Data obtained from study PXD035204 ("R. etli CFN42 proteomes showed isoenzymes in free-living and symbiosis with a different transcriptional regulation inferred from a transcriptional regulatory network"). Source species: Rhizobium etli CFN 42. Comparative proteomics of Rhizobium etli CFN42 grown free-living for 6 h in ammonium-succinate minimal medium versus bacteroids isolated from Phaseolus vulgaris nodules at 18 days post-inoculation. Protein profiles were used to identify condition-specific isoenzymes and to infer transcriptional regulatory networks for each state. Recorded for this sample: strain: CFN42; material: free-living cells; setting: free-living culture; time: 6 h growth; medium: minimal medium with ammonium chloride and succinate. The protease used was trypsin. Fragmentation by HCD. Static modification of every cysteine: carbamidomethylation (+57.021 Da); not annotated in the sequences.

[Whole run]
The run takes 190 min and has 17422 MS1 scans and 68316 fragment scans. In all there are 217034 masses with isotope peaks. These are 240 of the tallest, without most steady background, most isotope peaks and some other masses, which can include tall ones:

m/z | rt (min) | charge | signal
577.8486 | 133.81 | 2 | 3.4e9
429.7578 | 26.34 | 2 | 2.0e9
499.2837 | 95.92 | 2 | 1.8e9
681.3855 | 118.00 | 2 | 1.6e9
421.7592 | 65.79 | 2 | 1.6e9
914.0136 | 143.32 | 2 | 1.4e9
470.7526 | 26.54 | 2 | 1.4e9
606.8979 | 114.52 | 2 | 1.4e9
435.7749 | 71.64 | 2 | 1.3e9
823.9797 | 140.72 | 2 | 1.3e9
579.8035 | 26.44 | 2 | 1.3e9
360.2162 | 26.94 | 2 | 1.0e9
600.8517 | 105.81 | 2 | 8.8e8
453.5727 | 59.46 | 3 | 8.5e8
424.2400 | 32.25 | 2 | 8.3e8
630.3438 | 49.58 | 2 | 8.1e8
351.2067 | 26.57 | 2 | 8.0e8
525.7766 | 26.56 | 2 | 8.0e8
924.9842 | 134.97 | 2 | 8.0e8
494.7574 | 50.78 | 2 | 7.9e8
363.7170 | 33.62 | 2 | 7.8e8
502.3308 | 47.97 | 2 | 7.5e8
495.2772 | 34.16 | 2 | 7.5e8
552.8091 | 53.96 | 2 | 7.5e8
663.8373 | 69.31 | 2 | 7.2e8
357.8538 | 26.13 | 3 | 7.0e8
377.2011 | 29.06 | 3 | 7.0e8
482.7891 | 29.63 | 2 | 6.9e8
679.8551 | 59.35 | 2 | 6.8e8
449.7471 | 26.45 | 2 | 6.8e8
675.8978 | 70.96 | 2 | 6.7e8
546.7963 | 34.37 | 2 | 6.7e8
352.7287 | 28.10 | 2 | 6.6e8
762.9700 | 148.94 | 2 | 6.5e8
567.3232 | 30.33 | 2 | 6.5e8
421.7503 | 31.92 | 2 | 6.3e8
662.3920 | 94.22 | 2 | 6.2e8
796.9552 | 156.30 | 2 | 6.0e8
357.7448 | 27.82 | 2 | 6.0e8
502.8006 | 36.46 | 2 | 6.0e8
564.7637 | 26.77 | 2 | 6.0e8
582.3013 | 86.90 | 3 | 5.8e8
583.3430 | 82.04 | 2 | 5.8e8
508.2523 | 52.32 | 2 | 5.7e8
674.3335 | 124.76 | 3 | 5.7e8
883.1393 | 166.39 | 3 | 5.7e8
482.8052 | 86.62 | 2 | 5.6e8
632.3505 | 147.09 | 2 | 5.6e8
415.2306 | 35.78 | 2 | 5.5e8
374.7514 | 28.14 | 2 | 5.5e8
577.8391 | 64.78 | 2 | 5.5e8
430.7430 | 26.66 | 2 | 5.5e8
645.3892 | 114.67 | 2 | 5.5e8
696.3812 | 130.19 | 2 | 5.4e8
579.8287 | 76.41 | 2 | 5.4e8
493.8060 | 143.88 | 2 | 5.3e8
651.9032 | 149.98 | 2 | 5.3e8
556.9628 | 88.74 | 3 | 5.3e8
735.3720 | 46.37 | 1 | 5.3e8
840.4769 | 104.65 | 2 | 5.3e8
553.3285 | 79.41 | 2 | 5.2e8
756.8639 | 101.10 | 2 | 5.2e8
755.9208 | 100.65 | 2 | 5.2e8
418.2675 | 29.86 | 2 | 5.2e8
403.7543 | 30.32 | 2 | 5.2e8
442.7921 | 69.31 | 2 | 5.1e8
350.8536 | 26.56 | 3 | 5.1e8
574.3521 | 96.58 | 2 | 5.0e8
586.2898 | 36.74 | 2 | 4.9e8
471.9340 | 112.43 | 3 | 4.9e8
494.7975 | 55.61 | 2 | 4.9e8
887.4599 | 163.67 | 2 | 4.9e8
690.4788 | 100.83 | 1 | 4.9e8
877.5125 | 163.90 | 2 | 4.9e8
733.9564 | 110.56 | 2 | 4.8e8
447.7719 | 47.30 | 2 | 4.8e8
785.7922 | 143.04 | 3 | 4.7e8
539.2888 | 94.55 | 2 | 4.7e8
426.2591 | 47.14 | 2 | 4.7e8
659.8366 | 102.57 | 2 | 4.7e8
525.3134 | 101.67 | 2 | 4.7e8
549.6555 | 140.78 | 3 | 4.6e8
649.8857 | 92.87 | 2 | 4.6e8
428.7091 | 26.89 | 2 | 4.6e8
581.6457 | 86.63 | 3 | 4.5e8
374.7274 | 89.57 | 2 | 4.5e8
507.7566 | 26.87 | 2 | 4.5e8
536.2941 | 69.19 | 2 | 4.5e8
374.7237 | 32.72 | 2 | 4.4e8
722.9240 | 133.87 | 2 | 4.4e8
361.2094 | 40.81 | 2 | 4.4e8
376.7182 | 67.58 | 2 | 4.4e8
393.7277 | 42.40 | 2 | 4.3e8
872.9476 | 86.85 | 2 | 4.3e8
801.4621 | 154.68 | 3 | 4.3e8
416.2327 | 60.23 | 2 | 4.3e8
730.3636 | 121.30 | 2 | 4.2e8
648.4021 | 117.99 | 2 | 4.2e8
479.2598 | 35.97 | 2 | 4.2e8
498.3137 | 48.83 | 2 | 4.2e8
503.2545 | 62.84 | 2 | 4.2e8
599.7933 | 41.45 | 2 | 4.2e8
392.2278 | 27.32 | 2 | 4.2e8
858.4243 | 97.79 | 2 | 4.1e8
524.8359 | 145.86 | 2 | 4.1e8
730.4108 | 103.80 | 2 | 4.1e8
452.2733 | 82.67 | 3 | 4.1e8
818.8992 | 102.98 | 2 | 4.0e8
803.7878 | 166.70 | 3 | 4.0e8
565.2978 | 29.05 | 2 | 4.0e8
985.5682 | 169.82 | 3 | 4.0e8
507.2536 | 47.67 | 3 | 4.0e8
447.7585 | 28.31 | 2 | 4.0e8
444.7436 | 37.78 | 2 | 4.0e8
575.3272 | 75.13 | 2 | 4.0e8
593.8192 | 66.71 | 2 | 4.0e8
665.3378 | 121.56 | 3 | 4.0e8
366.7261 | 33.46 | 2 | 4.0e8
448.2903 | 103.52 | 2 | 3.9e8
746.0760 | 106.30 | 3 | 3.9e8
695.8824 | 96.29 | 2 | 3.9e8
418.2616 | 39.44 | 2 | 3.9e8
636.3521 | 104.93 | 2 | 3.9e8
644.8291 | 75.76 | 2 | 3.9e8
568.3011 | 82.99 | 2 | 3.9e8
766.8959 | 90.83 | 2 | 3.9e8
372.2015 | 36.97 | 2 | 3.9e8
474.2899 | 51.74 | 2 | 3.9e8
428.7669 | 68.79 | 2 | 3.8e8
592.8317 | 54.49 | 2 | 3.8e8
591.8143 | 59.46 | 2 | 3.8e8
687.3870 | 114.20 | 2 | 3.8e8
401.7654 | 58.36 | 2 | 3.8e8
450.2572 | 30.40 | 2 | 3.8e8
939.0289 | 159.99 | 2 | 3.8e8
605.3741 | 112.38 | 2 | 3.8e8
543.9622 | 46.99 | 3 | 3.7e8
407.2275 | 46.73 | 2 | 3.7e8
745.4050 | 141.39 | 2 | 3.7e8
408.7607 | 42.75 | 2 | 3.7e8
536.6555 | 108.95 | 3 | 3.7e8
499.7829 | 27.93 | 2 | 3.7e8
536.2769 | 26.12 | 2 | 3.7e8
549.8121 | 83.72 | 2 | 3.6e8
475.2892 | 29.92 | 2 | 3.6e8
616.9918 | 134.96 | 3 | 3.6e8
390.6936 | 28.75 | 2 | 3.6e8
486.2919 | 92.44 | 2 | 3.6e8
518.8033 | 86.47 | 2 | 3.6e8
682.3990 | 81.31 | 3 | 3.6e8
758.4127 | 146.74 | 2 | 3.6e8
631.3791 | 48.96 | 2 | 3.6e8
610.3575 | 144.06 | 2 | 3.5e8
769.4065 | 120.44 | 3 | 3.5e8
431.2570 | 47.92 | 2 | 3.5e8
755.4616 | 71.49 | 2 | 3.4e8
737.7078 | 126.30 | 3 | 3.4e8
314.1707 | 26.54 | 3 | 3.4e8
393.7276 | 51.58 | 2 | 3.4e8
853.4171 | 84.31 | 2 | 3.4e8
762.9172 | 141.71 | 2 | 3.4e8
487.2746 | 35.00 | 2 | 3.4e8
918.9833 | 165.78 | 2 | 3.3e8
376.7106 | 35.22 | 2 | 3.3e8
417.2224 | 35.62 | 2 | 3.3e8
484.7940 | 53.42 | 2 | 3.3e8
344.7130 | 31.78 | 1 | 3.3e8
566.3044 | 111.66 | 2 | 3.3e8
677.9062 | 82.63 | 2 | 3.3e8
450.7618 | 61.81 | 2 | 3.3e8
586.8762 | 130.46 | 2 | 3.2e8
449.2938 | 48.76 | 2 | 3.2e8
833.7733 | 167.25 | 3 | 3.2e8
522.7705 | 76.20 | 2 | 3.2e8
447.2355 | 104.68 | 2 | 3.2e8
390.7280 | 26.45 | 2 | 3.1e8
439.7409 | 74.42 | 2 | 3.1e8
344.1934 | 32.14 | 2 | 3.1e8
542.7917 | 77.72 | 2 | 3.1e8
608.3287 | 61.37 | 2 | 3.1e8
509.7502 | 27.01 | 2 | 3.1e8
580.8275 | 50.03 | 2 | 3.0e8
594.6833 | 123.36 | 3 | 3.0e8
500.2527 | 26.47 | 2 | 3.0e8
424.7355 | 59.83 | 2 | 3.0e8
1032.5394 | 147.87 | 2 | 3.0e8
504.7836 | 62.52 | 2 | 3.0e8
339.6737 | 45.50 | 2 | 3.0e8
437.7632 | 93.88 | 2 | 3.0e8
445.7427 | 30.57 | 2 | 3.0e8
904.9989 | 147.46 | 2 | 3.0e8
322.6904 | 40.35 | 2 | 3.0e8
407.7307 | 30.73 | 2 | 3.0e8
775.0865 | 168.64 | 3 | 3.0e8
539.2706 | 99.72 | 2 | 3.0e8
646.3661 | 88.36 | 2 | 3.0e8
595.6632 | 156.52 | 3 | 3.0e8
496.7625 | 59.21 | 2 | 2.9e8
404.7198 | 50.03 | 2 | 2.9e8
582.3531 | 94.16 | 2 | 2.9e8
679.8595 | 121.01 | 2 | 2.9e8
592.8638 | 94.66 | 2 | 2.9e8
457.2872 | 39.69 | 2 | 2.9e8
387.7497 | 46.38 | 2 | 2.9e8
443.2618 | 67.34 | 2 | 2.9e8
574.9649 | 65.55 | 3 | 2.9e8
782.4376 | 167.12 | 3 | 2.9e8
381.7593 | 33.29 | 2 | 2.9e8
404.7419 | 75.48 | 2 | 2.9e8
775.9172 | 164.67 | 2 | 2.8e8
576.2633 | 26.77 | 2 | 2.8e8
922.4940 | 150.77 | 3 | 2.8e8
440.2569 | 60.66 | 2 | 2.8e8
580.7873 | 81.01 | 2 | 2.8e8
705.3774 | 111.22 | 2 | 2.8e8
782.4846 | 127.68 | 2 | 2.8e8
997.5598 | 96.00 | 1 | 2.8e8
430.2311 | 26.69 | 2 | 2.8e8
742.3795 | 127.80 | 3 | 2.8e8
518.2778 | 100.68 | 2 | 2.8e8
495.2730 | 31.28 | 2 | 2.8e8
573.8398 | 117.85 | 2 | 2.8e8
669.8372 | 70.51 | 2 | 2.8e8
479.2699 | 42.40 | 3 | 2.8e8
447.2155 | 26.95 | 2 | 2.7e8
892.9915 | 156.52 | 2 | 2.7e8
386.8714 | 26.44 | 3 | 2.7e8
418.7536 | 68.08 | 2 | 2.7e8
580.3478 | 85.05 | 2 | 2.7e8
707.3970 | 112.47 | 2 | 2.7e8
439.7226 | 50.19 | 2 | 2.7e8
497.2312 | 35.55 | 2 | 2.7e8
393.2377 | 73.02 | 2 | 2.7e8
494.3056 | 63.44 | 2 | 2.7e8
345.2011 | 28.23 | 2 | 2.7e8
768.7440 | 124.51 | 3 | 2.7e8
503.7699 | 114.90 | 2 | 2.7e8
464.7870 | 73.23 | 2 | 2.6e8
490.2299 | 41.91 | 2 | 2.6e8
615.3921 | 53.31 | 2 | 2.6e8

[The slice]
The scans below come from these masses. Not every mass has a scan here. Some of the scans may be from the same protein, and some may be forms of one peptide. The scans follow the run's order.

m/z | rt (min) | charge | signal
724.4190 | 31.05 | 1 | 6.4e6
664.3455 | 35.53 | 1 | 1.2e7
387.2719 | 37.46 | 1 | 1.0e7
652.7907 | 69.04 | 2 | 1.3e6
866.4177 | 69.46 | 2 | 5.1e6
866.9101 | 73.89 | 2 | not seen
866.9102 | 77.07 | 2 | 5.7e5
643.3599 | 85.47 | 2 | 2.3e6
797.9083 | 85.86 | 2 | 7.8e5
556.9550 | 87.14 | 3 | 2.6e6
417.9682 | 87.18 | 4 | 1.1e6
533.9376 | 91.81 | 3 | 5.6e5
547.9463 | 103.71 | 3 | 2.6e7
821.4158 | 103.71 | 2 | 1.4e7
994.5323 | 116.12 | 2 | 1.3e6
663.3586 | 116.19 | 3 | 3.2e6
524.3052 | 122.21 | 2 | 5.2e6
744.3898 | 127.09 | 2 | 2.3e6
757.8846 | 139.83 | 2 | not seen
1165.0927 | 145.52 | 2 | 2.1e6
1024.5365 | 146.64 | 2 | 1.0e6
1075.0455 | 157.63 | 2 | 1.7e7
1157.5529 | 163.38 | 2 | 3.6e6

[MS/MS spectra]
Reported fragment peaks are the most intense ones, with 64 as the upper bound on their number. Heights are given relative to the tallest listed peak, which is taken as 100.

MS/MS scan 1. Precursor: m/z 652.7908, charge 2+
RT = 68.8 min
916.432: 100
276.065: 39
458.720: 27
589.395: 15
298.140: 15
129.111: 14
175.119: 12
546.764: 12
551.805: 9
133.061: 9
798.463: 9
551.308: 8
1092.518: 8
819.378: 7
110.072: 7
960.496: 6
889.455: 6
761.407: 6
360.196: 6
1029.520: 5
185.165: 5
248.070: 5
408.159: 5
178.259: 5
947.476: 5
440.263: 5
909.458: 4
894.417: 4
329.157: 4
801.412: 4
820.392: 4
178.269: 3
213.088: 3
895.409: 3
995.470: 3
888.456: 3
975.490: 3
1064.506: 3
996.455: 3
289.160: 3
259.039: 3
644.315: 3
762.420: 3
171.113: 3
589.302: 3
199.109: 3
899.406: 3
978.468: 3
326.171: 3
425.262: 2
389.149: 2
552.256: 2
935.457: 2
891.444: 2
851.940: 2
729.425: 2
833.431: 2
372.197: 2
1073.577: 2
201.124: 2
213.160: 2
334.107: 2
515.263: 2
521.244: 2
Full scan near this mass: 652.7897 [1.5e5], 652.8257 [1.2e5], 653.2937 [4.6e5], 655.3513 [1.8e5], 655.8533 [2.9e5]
Putative peptide: DCIPGCQGIER (90%)
Source protein: Hypothetical conserved protein (RHE_CH00396, Q2KD68)
Fragment assignments: 171.113 is GI internal, 175.119 is y1, 248.070 is a2, 276.065 is b2, 389.149 is b3, 458.720 is y8^2, 515.263 is y9^2, 819.378 is y7, 899.406 is y8-NH3, 916.432 is y8, 1029.520 is y9

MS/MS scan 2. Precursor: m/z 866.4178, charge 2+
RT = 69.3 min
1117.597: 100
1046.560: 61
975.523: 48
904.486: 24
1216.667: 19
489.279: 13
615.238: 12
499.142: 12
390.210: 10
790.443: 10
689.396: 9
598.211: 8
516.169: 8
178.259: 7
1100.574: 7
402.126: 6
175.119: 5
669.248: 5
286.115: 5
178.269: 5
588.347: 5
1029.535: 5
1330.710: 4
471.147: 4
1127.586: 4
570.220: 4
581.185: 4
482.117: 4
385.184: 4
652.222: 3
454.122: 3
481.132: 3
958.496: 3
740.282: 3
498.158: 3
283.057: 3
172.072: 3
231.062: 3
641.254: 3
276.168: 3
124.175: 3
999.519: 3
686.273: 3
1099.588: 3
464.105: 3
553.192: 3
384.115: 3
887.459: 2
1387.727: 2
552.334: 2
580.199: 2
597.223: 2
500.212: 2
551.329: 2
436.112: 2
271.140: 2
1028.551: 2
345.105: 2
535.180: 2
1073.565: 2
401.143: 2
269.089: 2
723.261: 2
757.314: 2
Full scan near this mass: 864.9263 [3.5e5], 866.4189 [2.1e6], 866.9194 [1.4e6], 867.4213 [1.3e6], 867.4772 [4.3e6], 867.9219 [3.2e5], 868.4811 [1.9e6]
Putative peptide: DDNGNVAAANTTVVNTR (99%)
Source protein: mannose-1-phosphate guanylyltransferase (noeJ, Q2K578)
Fragment assignments: 172.072 is NG internal, 175.119 is y1, 231.062 is b2, 271.140 is GNV internal, 276.168 is y2, 286.115 is NGN internal, 345.105 is b3, 384.115 is b4-H2O, 385.184 is NGNV internal, 390.210 is y3, 401.143 is DNGN internal, 402.126 is b4, 489.279 is y4, 498.158 is b5-H2O, 499.142 is b5-NH3, 516.169 is b5, 588.347 is y5, 597.223 is b6-H2O, 598.211 is b6-NH3, 615.238 is b6, 669.248 is b7-NH3, 686.273 is b7, 689.396 is y6, 740.282 is b8-NH3, 757.314 is b8, 790.443 is y7, 887.459 is y8-NH3, 904.486 is y8, 958.496 is y9-NH3, 975.523 is y9, 1028.551 is y10-H2O, 1029.535 is y10-NH3, 1046.560 is y10, 1099.588 is y11-H2O, 1100.574 is y11-NH3, 1117.597 is y11, 1216.667 is y12, 1330.710 is y13, 1387.727 is y14

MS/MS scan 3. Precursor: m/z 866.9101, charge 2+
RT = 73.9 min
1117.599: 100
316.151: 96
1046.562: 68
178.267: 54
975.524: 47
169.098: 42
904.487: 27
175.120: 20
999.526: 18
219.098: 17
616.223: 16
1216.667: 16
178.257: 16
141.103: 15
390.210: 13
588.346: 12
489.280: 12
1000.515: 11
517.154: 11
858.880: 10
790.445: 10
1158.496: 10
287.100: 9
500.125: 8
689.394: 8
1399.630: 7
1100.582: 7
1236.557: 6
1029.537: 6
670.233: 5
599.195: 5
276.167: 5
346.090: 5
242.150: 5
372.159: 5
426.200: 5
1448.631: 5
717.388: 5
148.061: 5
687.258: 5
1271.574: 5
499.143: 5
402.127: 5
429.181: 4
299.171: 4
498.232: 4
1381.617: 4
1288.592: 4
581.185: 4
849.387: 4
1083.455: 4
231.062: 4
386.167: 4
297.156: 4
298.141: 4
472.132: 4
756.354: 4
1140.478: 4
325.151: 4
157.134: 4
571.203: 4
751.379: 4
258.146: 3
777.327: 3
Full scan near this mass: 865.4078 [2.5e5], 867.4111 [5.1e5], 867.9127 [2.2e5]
Against scan 2, this peptide measures about 0.98 Da heavier. The peaks in common include scan 2's y5, y6, y7, y8, y9, y10, y11 and y12. Moved by the same mass: that scan's b3 to 346.090, b5 to 517.154, b6 to 616.223, b7 to 687.258.
Putative peptide: DDN[+0.9840]GNVAAANTTVVNTR (98%)
Source protein: mannose-1-phosphate guanylyltransferase (noeJ, Q2K578)
Fragment assignments: 175.120 is y1, 231.062 is b2, 242.150 is VAA internal, 276.167 is y2, 287.100 is N[+0.9840]GN internal, 346.090 is b3, 386.167 is N[+0.9840]GNV internal, 390.210 is y3, 402.127 is DN[+0.9840]GN internal, 489.280 is y4, 499.143 is b5-H2O, 500.125 is b5-NH3, 517.154 is b5, 588.346 is y5, 599.195 is b6-NH3, 616.223 is b6, 670.233 is b7-NH3, 687.258 is b7, 689.394 is y6, 790.445 is y7, 904.487 is y8, 975.524 is y9, 1029.537 is y10-NH3, 1046.562 is y10, 1100.582 is y11-NH3, 1117.599 is y11, 1216.667 is y12

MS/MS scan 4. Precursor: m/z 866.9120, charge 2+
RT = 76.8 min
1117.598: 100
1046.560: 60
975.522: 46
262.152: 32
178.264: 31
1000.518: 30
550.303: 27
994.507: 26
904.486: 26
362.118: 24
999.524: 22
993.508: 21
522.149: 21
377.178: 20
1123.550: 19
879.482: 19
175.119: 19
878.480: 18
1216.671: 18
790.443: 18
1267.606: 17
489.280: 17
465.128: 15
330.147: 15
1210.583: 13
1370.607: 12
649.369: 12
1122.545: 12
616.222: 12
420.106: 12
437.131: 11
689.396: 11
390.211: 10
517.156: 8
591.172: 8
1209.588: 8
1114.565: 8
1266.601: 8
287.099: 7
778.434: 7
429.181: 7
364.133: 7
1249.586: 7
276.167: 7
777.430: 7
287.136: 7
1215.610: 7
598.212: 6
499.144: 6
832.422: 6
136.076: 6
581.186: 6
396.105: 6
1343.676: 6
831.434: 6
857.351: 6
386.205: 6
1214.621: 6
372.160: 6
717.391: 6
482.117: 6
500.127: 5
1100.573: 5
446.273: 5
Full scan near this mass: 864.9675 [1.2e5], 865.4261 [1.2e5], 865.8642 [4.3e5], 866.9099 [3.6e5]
Same precursor as scan 3, but 3 min later. Shared peaks include scan 3's y4, y6, y7, y8, y9, y10, y11 and y12.
Putative peptide: DDN[+0.9840]GNVAAANTTVVNTR (85%); alternatively DDNGN[+0.9840]VAAANTTVVNTR (5%)
Source protein: mannose-1-phosphate guanylyltransferase (noeJ, Q2K578)
Fragment assignments (best match): 175.119 is y1, 276.167 is y2, 287.099 is N[+0.9840]GN internal, 287.136 is ANT internal, 390.211 is y3, 489.280 is y4, 499.144 is b5-H2O, 500.127 is b5-NH3, 517.156 is b5, 550.303 is y11-H2O^2, 598.212 is b6-H2O, 616.222 is b6, 689.396 is y6, 790.443 is y7, 904.486 is y8, 975.522 is y9, 1046.560 is y10, 1100.573 is y11-NH3, 1117.598 is y11, 1216.671 is y12

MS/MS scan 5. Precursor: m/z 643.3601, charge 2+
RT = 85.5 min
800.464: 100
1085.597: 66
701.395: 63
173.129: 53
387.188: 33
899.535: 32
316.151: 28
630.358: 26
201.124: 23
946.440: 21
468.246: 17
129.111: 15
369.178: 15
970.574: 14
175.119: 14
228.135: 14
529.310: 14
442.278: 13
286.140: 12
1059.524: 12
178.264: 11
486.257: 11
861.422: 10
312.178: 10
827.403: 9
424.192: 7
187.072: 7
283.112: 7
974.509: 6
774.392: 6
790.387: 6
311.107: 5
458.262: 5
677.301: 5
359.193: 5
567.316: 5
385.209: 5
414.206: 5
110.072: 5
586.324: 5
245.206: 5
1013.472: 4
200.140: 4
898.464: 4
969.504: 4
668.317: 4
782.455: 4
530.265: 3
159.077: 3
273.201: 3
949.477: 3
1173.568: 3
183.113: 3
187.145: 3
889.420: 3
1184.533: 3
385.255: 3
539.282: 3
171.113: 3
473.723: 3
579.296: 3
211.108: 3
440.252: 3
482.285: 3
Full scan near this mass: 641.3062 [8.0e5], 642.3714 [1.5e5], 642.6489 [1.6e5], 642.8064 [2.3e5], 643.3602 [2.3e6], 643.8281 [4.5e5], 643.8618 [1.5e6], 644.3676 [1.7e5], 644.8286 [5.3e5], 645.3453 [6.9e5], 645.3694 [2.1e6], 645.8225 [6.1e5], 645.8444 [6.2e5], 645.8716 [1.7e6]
Putative peptide: TVDAVVATSGPIR (99%)
Source protein: 3-oxoacyl-(Acyl carrier protein) reductase protein (fabG1, Q2KBX0)
Fragment assignments: 159.077 is DA-CO internal, 171.113 is AV internal, 173.129 is a2, 175.119 is y1, 183.113 is b2-H2O, 187.072 is DA internal, 201.124 is b2, 286.140 is VDA internal, 316.151 is b3, 359.193 is a4, 369.178 is b4-H2O, 385.209 is VDAV internal, 385.255 is y3, 387.188 is b4, 442.278 is y4, 458.262 is a5, 468.246 is b5-H2O, 486.257 is b5, 529.310 is y5, 567.316 is b6-H2O, 630.358 is y6, 701.395 is y7, 782.455 is y8-H2O, 800.464 is y8, 899.535 is y9, 970.574 is y10, 1085.597 is y11

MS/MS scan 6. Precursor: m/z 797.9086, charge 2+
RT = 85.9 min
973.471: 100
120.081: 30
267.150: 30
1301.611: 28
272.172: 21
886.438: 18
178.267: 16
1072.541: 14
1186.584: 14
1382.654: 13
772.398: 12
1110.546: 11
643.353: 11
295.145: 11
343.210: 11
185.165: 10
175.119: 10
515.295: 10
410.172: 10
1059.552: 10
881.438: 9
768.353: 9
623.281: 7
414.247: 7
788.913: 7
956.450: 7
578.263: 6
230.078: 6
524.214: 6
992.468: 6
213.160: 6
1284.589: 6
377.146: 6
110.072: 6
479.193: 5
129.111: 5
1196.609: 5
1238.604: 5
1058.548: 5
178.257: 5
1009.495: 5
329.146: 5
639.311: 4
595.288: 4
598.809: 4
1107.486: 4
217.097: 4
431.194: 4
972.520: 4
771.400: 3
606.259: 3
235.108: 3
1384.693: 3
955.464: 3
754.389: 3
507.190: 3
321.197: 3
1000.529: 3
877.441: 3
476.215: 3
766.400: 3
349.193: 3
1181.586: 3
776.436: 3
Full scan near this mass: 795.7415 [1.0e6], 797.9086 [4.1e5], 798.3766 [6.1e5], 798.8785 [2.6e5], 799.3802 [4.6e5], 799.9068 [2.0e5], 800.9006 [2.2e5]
Putative peptide: LVGSGATQIEYETAR (99%)
Source protein: Probable protein secretion protein, HlyD family (RHE_CH03411, Q2K4R8)
Fragment assignments: 175.119 is y1, 185.165 is a2, 213.160 is b2, 639.311 is y5, 768.353 is y6, 881.438 is y7, 992.468 is y8-NH3, 1009.495 is y8, 1110.546 is y9, 1181.586 is y10, 1238.604 is y11, 1382.654 is y13

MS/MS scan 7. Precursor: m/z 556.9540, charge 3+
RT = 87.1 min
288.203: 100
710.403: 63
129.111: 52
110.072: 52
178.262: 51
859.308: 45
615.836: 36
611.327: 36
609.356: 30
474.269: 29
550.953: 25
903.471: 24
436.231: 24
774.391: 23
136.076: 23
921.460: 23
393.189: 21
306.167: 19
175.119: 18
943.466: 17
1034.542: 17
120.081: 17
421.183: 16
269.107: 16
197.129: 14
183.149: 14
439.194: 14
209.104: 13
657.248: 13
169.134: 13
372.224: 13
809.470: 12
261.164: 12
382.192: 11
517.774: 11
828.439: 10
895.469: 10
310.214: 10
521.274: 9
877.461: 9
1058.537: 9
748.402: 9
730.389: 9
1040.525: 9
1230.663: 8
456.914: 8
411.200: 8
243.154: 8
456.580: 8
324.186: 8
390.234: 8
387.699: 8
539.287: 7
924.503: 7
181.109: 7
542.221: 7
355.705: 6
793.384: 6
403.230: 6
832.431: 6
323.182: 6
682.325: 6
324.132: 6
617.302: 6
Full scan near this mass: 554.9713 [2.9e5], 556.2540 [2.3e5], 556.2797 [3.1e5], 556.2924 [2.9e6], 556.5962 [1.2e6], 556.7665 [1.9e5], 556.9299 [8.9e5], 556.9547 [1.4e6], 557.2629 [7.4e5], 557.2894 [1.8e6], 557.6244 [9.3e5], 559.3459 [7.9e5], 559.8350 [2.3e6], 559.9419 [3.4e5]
Putative peptide: ETAHPVLFYHADLR (99%)
Source protein: 3-oxoacyl-(Acyl carrier protein) reductase protein (fabG1, Q2KBX0)
Fragment assignments: 110.072 is imm(H), 120.081 is imm(F), 136.076 is imm(Y), 169.134 is PV-CO internal, 175.119 is y1, 181.109 is AH-CO internal, 197.129 is PV internal, 209.104 is AH internal, 288.203 is y2, 306.167 is y5^2, 310.214 is PVL internal, 324.132 is HAD internal, 387.699 is y6^2, 403.230 is y3, 411.200 is a4, 421.183 is b4-H2O, 439.194 is b4, 456.580 is y11^3, 456.914 is y11^3 M+1, 474.269 is y4, 517.774 is y8^2, 550.953 is precursor-H2O^3, 611.327 is y5, 615.836 is y10^2, 617.302 is b6-H2O, 682.325 is b12-H2O^2, 730.389 is b7-H2O, 748.402 is b7, 774.391 is y6, 877.461 is b8-H2O, 895.469 is b8, 921.460 is y7, 1034.542 is y8, 1040.525 is b9-H2O, 1058.537 is b9, 1230.663 is y10

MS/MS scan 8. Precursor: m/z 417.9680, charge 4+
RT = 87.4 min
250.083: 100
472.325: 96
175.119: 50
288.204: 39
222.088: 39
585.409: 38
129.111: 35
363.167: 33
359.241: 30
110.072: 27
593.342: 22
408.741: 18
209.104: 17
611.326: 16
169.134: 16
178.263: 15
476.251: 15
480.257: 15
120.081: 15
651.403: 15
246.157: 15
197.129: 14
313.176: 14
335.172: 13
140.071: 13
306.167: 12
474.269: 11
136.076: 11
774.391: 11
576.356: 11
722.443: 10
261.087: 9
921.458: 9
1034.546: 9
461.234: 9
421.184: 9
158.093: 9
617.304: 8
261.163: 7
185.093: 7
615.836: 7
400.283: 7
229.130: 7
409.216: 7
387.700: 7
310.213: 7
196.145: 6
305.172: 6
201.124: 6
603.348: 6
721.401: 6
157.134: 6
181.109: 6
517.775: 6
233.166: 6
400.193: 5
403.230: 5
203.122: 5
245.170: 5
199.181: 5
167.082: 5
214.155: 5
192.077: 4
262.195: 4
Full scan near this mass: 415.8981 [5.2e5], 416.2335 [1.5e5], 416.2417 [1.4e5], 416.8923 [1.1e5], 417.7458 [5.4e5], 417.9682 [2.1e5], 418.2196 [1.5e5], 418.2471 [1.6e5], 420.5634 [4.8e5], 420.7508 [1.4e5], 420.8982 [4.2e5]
The same neutral mass as scan 7, at another charge and at about the same time. Recurring here: that scan's y5, y5^2, y6, y6^2, y7, y8, y8^2 and y10^2.
Putative peptide: ETAHPVLFYHADLR (99%)
Source protein: 3-oxoacyl-(Acyl carrier protein) reductase protein (fabG1, Q2KBX0)
Fragment assignments: 110.072 is imm(H), 120.081 is imm(F), 136.076 is imm(Y), 158.093 is y1-NH3, 175.119 is y1, 288.204 is y2, 306.167 is y5^2, 310.213 is PVL internal, 387.700 is y6^2, 403.230 is y3, 421.184 is b4-H2O, 461.234 is y7^2, 474.269 is y4, 480.257 is y12^3, 517.775 is y8^2, 611.326 is y5, 615.836 is y10^2, 617.304 is b6-H2O, 774.391 is y6, 921.458 is y7, 1034.546 is y8

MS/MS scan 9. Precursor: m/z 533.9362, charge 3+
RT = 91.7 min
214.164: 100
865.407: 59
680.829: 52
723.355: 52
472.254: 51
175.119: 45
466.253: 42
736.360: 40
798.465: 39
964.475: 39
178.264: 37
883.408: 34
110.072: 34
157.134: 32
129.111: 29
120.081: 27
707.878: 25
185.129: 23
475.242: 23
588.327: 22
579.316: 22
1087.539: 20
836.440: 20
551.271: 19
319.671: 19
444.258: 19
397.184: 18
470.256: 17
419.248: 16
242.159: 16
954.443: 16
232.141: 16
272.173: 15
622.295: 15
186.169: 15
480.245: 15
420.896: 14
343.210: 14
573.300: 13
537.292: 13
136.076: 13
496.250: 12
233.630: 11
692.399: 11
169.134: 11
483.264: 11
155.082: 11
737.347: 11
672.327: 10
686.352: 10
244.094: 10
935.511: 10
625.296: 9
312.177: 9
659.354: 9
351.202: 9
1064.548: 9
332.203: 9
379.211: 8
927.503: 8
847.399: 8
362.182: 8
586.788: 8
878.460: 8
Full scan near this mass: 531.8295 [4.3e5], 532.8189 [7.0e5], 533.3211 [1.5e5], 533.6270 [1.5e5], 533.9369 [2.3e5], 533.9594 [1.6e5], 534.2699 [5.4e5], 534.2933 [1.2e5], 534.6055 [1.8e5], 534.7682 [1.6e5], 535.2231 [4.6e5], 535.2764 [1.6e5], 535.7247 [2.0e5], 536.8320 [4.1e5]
Putative peptide: VGDQICEPLIYHR (99%)
Source protein: Probable oligopeptide ABC transporter, ATP-binding protein (RHE_PB00035, Q2K1W1)
Fragment assignments: 110.072 is imm(H), 136.076 is imm(Y), 175.119 is y1, 312.177 is y2, 475.242 is y3, 588.327 is y4, 798.465 is y6, 927.503 is y7, 1087.539 is y8
Probable co-eluting peptide: LAPGPVEVIGEAPHGR/3 at m/z 533.63, with 185.129 is b2, 232.141 is y2, 466.253 is y4, 537.292 is y5, 723.355 is y7, 836.440 is y8, 935.511 is y9, 1064.548 is y10

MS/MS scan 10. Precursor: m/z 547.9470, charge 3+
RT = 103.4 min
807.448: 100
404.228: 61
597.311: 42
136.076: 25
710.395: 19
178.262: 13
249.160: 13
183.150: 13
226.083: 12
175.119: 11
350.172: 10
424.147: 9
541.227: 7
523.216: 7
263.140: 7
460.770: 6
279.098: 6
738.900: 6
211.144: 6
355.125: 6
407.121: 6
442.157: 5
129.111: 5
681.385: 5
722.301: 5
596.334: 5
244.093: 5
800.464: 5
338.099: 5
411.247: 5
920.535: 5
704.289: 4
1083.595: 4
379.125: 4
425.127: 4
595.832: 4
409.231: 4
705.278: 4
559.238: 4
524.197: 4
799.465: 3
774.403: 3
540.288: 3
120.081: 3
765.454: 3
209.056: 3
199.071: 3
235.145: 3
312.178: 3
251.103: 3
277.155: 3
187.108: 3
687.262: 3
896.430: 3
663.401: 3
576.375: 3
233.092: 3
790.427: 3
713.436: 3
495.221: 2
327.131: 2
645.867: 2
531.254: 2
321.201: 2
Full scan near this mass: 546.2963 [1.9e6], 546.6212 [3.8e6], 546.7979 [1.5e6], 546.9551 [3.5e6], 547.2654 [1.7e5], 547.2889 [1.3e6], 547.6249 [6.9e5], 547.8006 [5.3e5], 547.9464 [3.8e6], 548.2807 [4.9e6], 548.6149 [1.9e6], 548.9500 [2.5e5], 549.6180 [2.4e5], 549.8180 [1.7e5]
Putative peptide: ENESVYIPLGEVHR (99%)
Source protein: mannose-1-phosphate guanylyltransferase (noeJ, Q2K578)
Fragment assignments: 136.076 is imm(Y), 175.119 is y1, 183.150 is IP-CO internal, 187.108 is SV internal, 211.144 is IP internal, 226.083 is b2-H2O, 235.145 is VY-CO internal, 244.093 is b2, 249.160 is YI-CO internal, 263.140 is VY internal, 277.155 is YI internal, 312.178 is y2, 350.172 is SVY internal, 355.125 is b3-H2O, 404.228 is y7^2, 411.247 is y3, 442.157 is b4-H2O, 460.770 is y8^2, 540.288 is y4, 541.227 is b5-H2O, 559.238 is b5, 597.311 is y5, 704.289 is b6-H2O, 705.278 is b6-NH3, 710.395 is y6, 722.301 is b6, 790.427 is y7-NH3, 807.448 is y7, 920.535 is y8, 1083.595 is y9

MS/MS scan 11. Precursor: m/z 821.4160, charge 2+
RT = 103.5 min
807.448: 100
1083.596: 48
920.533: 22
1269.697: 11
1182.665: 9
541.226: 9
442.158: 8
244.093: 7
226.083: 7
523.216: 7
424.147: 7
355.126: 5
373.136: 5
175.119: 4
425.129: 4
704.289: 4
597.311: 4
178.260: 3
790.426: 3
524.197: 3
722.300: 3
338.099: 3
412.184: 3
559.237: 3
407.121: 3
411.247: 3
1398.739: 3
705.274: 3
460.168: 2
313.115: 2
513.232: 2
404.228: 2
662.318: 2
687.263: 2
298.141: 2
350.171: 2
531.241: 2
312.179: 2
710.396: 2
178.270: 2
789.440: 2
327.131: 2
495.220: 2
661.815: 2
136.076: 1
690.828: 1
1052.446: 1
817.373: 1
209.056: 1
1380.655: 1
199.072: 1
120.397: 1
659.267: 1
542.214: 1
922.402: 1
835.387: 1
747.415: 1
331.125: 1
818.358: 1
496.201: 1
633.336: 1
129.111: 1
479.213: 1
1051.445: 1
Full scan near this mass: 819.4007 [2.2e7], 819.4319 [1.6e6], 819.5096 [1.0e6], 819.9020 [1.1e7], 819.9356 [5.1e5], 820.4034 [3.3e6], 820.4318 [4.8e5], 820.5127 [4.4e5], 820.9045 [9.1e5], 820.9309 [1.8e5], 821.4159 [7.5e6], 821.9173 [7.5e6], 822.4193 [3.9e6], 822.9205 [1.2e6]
Same neutral mass as scan 10, in a different charge state and at about the same time. The peaks in common include scan 10's y2, y3, y5, y6, y7, y7^2, y8 and y9.
Putative peptide: ENESVYIPLGEVHR (99%)
Source protein: mannose-1-phosphate guanylyltransferase (noeJ, Q2K578)
Fragment assignments: 136.076 is imm(Y), 175.119 is y1, 226.083 is b2-H2O, 244.093 is b2, 312.179 is y2, 313.115 is NES-H2O internal, 331.125 is NES internal, 350.171 is SVY internal, 355.126 is b3-H2O, 373.136 is b3, 404.228 is y7^2, 411.247 is y3, 442.158 is b4-H2O, 460.168 is b4, 479.213 is ESVY internal, 531.241 is a5, 541.226 is b5-H2O, 542.214 is b5-NH3, 559.237 is b5, 597.311 is y5, 633.336 is PLGEVH internal, 704.289 is b6-H2O, 705.274 is b6-NH3, 710.396 is y6, 722.300 is b6, 789.440 is y7-H2O, 790.426 is y7-NH3, 807.448 is y7, 817.373 is b7-H2O, 818.358 is b7-NH3, 835.387 is b7, 920.533 is y8, 1083.596 is y9, 1182.665 is y10, 1269.697 is y11, 1398.739 is y12

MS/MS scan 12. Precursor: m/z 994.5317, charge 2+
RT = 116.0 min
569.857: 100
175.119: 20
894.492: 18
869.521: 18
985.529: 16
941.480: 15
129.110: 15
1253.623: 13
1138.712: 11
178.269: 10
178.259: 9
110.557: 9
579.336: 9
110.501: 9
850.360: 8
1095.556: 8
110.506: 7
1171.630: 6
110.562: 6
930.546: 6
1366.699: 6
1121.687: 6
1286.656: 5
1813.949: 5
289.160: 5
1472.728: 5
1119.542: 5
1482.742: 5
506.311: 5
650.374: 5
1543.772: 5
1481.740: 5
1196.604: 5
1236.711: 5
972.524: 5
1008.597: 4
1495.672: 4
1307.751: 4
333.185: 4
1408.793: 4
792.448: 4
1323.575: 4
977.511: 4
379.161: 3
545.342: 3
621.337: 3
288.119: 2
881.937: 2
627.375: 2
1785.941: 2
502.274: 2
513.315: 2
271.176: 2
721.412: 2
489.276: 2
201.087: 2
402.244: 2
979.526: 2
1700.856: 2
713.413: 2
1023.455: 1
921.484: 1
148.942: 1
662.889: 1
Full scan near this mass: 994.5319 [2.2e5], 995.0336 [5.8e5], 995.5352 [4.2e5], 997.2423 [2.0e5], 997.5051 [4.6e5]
Putative peptide: AESFQTADIRPQVSGIIR (99%)
Source protein: Probable protein secretion protein, HlyD family (RHE_CH03411, Q2K4R8)
Fragment assignments: 175.119 is y1, 201.087 is b2, 271.176 is y2-NH3, 288.119 is b3, 513.315 is y9^2, 545.342 is y5, 569.857 is y10^2, 627.375 is y11^2, 662.889 is y12^2, 713.413 is y13^2, 850.360 is b8, 869.521 is y8, 894.492 is y16^2, 985.529 is precursor-H2O^2, 1008.597 is y9-NH3, 1119.542 is b10, 1121.687 is y10-NH3, 1138.712 is y10, 1236.711 is y11-NH3, 1307.751 is y12-NH3, 1408.793 is y13-NH3, 1700.856 is b16, 1785.941 is a17, 1813.949 is b17

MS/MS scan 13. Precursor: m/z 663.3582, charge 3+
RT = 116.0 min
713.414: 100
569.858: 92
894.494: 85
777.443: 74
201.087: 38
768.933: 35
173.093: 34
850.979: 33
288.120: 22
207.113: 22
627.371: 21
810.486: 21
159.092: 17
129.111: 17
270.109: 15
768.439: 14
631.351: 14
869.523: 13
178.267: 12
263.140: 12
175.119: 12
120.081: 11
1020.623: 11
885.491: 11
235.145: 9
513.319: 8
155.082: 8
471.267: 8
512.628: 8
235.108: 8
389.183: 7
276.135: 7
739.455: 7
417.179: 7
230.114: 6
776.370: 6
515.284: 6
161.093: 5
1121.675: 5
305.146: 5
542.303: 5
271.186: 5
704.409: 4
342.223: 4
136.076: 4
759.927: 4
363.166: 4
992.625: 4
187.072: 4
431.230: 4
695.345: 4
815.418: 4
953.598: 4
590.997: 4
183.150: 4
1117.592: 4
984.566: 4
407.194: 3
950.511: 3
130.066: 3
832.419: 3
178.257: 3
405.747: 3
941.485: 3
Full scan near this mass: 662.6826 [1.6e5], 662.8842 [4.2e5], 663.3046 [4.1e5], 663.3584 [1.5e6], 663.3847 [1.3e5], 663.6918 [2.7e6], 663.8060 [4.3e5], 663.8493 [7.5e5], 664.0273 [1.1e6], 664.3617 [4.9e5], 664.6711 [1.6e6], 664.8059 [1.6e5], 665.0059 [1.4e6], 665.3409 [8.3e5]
The same neutral mass as scan 12, at another charge and at about the same time. Shared peaks include that scan's b3, y1, y8, y9^2, y10^2, y11^2, y13^2 and y16^2.
Putative peptide: AESFQTADIRPQVSGIIR (99%)
Source protein: Probable protein secretion protein, HlyD family (RHE_CH03411, Q2K4R8)
Fragment assignments: 120.081 is imm(F), 173.093 is a2, 175.119 is y1, 187.072 is AD internal, 201.087 is b2, 207.113 is SF-CO internal, 230.114 is QT internal, 235.108 is SF internal, 270.109 is b3-H2O, 276.135 is FQ internal, 288.120 is b3, 363.166 is SFQ internal, 417.179 is b4-H2O, 513.319 is y9^2, 569.858 is y10^2, 627.371 is y11^2, 704.409 is y13-H2O^2, 713.414 is y13^2, 768.439 is y14-H2O^2, 768.933 is y14-NH3^2, 777.443 is y14^2, 850.979 is y15^2, 869.523 is y8, 885.491 is y16-H2O^2, 894.494 is y16^2, 950.511 is y17-NH3^2, 1121.675 is y10-NH3

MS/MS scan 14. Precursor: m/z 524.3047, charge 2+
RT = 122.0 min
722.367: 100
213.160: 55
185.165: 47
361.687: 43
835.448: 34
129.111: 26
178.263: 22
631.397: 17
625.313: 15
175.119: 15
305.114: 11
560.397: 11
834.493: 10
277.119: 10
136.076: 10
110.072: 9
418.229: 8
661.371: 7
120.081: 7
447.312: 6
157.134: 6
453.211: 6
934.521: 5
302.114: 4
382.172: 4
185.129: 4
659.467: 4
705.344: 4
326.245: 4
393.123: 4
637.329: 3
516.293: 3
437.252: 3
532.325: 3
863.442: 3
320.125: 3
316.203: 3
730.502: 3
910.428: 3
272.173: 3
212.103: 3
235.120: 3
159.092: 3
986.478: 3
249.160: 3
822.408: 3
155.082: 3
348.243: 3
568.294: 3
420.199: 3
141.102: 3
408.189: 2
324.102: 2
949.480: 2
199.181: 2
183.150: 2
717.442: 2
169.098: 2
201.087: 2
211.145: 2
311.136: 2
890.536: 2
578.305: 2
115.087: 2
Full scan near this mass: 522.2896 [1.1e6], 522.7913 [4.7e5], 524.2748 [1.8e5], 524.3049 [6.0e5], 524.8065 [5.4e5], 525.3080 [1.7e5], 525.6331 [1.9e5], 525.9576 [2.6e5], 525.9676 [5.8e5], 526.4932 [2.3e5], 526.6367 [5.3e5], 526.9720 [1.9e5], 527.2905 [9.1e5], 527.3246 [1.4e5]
Putative peptide: IVLPGMYVR (99%)
Source protein: Probable protein secretion protein, HlyD family (RHE_CH03411, Q2K4R8)
Fragment assignments: 136.076 is imm(Y), 155.082 is PG internal, 175.119 is y1, 183.150 is LP-CO internal, 185.165 is a2, 211.145 is LP internal, 213.160 is b2, 326.245 is b3, 361.687 is y6^2, 418.229 is y7^2, 437.252 is y3, 568.294 is y4, 625.313 is y5, 705.344 is y6-NH3, 722.367 is y6, 835.448 is y7, 934.521 is y8

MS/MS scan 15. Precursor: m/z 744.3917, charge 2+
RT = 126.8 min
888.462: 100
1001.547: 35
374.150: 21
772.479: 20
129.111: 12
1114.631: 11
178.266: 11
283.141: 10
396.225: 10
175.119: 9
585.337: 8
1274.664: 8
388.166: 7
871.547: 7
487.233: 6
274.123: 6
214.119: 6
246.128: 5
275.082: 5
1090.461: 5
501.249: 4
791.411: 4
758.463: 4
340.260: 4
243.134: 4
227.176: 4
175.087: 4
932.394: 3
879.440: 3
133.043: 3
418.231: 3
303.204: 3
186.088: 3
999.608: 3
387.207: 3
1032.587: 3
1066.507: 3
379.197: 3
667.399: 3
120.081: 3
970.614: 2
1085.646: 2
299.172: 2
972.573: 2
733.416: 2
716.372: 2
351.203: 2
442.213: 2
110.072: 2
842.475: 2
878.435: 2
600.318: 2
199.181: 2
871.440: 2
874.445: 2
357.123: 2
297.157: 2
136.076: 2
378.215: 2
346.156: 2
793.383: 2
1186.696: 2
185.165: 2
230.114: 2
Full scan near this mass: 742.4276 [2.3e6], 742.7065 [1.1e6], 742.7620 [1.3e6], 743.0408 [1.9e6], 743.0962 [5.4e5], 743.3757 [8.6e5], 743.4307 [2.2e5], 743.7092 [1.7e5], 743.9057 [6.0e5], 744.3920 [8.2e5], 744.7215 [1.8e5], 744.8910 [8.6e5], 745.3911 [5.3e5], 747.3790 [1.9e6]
Putative peptide: VNCILPGMVVTER (99%)
Source protein: 3-oxoacyl-(Acyl carrier protein) reductase protein (fabG1, Q2KBX0)
Fragment assignments: 133.043 is imm(C(cam)), 175.119 is y1, 199.181 is IL-CO internal, 214.119 is b2, 227.176 is IL internal, 246.128 is CI-CO internal, 274.123 is CI internal, 275.082 is NC internal, 346.156 is a3, 357.123 is b3-NH3, 374.150 is b3, 387.207 is y7-H2O^2, 388.166 is NCI internal, 487.233 is b4, 501.249 is NCIL internal, 585.337 is y5-H2O, 600.318 is b5, 716.372 is y6-H2O, 791.411 is y7, 871.440 is y8-NH3, 888.462 is y8, 1001.547 is y9, 1114.631 is y10, 1274.664 is y11

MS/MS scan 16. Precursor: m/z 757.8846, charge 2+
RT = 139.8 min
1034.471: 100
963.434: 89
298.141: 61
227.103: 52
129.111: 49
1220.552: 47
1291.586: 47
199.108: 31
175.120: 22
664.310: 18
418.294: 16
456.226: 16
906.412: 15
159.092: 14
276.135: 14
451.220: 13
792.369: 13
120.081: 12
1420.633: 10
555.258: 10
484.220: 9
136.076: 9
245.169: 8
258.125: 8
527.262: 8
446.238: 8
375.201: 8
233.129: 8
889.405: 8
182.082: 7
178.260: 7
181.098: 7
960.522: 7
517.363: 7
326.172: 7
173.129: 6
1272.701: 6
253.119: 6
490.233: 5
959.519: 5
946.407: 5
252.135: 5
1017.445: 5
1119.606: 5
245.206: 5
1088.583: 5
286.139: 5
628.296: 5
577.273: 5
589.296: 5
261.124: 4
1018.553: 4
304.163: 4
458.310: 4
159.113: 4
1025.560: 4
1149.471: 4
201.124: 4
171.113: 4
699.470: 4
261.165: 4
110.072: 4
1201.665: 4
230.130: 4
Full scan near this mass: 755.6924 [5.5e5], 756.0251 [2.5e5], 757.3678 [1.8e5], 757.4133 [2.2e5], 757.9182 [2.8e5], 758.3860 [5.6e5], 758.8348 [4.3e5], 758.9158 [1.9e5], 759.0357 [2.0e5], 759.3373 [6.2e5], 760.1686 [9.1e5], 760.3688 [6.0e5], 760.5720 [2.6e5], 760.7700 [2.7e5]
Putative peptide: not identified

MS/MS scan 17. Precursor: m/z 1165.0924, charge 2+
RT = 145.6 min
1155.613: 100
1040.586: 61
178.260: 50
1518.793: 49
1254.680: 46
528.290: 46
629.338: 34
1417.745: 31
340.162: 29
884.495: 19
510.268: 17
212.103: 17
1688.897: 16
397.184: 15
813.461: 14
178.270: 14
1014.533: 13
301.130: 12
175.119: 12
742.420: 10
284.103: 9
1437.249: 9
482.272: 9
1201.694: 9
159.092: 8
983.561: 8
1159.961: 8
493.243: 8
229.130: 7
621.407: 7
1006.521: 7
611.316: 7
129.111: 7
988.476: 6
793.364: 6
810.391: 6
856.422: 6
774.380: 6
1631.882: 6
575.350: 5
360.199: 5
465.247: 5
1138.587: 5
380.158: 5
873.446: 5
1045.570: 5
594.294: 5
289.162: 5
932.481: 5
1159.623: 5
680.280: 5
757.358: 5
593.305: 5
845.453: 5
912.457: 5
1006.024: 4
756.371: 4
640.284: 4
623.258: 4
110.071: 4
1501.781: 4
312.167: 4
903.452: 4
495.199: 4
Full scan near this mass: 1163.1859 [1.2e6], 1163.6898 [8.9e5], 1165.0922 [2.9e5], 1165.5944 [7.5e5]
Putative peptide: WNPNQGITYVN[+0.9840]GVAAITPAANR via the M+1 peak (90%)
Source protein: Probable metallopeptidase protein (RHE_CH00723, Q2KC98)
Fragment assignments: 159.092 is imm(W), 175.119 is y1, 212.103 is NP internal, 284.103 is b2-NH3, 289.162 is y2, 301.130 is b2, 340.162 is PNQ internal, 360.199 is y3, 397.184 is PNQG internal, 495.199 is b4-NH3, 510.268 is PNQGI internal, 528.290 is y5, 611.316 is PNQGIT internal, 623.258 is b5-NH3, 629.338 is y6, 640.284 is b5, 680.280 is b6-NH3, 742.420 is y7, 793.364 is b7-NH3, 810.391 is b7, 813.461 is y8, 884.495 is y9, 983.561 is y10, 1006.024 is y20-NH3^2, 1006.521 is y20-NH3^2 M+1, 1014.533 is y20^2, 1040.586 is y11, 1138.587 is y12-NH3, 1155.613 is y12, 1254.680 is y13, 1417.745 is y14, 1518.793 is y15, 1631.882 is y16, 1688.897 is y17

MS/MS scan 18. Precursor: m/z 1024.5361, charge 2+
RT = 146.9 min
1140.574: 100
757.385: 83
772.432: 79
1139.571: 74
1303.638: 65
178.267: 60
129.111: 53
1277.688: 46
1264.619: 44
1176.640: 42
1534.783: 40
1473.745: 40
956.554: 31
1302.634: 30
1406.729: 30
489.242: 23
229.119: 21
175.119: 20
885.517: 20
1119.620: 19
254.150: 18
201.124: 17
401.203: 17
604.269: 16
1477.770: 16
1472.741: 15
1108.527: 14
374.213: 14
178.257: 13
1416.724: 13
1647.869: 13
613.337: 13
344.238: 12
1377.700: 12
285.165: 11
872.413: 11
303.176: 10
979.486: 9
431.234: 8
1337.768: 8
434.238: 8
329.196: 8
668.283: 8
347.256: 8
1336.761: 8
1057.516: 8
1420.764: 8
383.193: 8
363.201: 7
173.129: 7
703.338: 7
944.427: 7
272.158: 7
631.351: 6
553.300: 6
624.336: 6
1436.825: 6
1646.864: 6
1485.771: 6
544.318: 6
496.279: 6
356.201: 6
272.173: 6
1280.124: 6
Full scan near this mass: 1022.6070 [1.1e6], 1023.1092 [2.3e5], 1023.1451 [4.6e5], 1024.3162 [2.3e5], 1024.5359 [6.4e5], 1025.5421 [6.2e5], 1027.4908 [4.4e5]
Putative peptide: ATVELGAETGYALPQLATSR (99%)
Source protein: Probable protein secretion protein, HlyD family (RHE_CH03411, Q2K4R8)
Fragment assignments: 175.119 is y1, 254.150 is b3-H2O, 272.158 is b3, 363.201 is y3, 383.193 is b4-H2O, 401.203 is b4, 434.238 is y4, 496.279 is b5-H2O, 553.300 is b6-H2O, 624.336 is b7-H2O, 772.432 is y7, 885.517 is y8, 956.554 is y9, 1119.620 is y10, 1176.640 is y11, 1277.688 is y12, 1406.729 is y13, 1477.770 is y14, 1534.783 is y15, 1647.869 is y16

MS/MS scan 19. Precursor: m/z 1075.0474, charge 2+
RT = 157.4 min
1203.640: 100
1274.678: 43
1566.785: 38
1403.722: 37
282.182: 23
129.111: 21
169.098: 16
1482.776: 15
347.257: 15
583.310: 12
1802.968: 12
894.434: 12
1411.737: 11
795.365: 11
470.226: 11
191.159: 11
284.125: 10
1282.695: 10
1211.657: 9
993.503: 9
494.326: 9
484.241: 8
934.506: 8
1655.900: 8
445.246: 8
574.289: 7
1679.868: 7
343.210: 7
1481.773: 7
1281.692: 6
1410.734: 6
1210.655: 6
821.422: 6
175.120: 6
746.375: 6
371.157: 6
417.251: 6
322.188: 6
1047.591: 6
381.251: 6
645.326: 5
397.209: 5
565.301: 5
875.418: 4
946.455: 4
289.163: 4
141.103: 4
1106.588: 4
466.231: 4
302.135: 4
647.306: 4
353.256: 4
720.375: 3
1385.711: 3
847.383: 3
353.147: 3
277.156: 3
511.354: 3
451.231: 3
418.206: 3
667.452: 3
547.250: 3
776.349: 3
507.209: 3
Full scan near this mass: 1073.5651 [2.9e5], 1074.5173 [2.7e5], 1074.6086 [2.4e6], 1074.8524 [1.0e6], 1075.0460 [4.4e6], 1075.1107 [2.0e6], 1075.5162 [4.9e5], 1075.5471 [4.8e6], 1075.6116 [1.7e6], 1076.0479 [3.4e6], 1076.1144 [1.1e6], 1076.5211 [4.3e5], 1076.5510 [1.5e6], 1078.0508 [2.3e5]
Putative peptide: VSDPALYEAPIVVTNEEFR (99%)
Source protein: mannose-1-phosphate guanylyltransferase (noeJ, Q2K578)
Fragment assignments: 169.098 is b2-H2O, 175.120 is y1, 277.156 is LY internal, 282.182 is PAL internal, 284.125 is b3-H2O, 302.135 is b3, 322.188 is y2, 371.157 is SDPA internal, 381.251 is APIV internal, 397.209 is DPAL internal, 445.246 is PALY internal, 451.231 is y3, 470.226 is b5, 565.301 is b6-H2O, 574.289 is PALYE internal, 583.310 is b6, 645.326 is PALYEA internal, 746.375 is b7, 795.365 is y6, 875.418 is b8, 894.434 is y7, 946.455 is b9, 993.503 is y8, 1106.588 is y9, 1203.640 is y10, 1274.678 is y11, 1385.711 is y12-H2O, 1403.722 is y12, 1566.785 is y13, 1679.868 is y14

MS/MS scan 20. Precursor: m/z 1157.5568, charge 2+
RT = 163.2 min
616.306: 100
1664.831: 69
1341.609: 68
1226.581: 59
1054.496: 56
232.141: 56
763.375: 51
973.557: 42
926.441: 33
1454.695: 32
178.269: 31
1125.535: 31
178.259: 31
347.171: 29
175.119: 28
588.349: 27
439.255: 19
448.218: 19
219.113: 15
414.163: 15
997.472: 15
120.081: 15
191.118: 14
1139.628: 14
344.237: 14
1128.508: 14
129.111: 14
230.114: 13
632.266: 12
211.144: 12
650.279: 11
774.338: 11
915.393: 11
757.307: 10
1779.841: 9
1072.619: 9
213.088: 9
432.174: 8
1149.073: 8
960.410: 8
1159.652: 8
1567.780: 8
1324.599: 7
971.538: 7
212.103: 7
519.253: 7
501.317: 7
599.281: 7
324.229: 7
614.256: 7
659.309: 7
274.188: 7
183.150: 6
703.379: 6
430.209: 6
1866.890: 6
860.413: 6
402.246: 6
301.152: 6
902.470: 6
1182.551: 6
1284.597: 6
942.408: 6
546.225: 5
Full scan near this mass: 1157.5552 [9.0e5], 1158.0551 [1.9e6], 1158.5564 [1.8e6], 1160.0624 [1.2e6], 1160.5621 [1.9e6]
Putative peptide: FAQTSDPLLDTAGAYFPATDGR (99%)
Source protein: Probable metallopeptidase protein (RHE_CH00723, Q2KC98)
Fragment assignments: 120.081 is imm(F), 175.119 is y1, 183.150 is PL-CO internal, 191.118 is a2, 211.144 is PL internal, 212.103 is QT-H2O internal, 213.088 is DP internal, 219.113 is b2, 230.114 is QT internal, 232.141 is y2, 301.152 is AQT internal, 324.229 is PLL internal, 347.171 is b3, 430.209 is b4-H2O, 432.174 is QTSD internal, 439.255 is DPLL internal, 448.218 is b4, 519.253 is y5, 599.281 is y6-NH3, 616.306 is y6, 632.266 is b6-H2O, 650.279 is b6, 763.375 is y7, 860.413 is b8, 926.441 is y8, 997.472 is y9, 1054.496 is y10, 1125.535 is y11, 1226.581 is y12, 1341.609 is y13, 1454.695 is y14, 1567.780 is y15, 1664.831 is y16, 1866.890 is b18

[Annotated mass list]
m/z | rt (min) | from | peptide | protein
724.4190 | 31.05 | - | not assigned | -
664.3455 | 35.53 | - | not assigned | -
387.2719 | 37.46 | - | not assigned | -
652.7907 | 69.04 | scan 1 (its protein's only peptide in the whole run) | DCIPGCQGIER | Hypothetical conserved protein (Q2KD68) (rests on one peptide)
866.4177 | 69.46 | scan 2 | DDNGNVAAANTTVVNTR | noeJ
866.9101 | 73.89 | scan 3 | DDN[+0.9840]GNVAAANTTVVNTR | noeJ
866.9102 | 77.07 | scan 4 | DDN[+0.9840]GNVAAANTTVVNTR (site uncertain) | noeJ
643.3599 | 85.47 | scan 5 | TVDAVVATSGPIR | fabG1
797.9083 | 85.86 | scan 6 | LVGSGATQIEYETAR | Probable protein secretion protein, HlyD family (Q2K4R8)
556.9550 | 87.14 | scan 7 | ETAHPVLFYHADLR | fabG1
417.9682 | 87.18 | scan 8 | ETAHPVLFYHADLR | fabG1
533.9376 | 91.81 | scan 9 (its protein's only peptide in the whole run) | VGDQICEPLIYHR | Probable oligopeptide ABC transporter, ATP-binding protein (Q2K1W1) (rests on one peptide)
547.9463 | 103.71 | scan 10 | ENESVYIPLGEVHR | noeJ
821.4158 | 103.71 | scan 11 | ENESVYIPLGEVHR | noeJ
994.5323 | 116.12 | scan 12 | AESFQTADIRPQVSGIIR | Probable protein secretion protein, HlyD family (Q2K4R8)
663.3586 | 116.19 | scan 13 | AESFQTADIRPQVSGIIR | Probable protein secretion protein, HlyD family (Q2K4R8)
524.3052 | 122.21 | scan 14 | IVLPGMYVR | Probable protein secretion protein, HlyD family (Q2K4R8)
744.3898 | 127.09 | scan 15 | VNCILPGMVVTER | fabG1
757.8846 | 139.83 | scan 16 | not assigned | -
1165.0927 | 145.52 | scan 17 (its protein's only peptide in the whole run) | WNPNQGITYVN[+0.9840]GVAAITPAANR via the M+1 peak | Probable metallopeptidase protein (Q2KC98) (rests on one peptide)
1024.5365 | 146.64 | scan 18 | ATVELGAETGYALPQLATSR | Probable protein secretion protein, HlyD family (Q2K4R8)
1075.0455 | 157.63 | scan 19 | VSDPALYEAPIVVTNEEFR | noeJ
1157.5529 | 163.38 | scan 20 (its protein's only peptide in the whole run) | FAQTSDPLLDTAGAYFPATDGR | Probable metallopeptidase protein (Q2KC98) (rests on one peptide)

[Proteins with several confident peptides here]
- Scans 2, 3, 4, 10, 11 and 19: 3 peptides of mannose-1-phosphate guanylyltransferase (noeJ, Q2K578). These scans cover residues 58-76, 299-315 and 438-451 of its 486 residues.
- Scans 5, 7, 8 and 15: 3 peptides of 3-oxoacyl-(Acyl carrier protein) reductase protein (fabG1, Q2KBX0). These scans cover residues 60-73, 81-93 and 188-200 of its 256 residues.
- Scans 6, 12, 13, 14 and 18: 4 peptides of Probable protein secretion protein, HlyD family (RHE_CH03411, Q2K4R8). These scans cover residues 63-80, 135-149 and 287-315 of its 403 residues.
- Scans 17 and 20: 2 peptides of Probable metallopeptidase protein (RHE_CH00723, Q2KC98). These scans cover residues 106-127 and 240-261 of its 329 residues.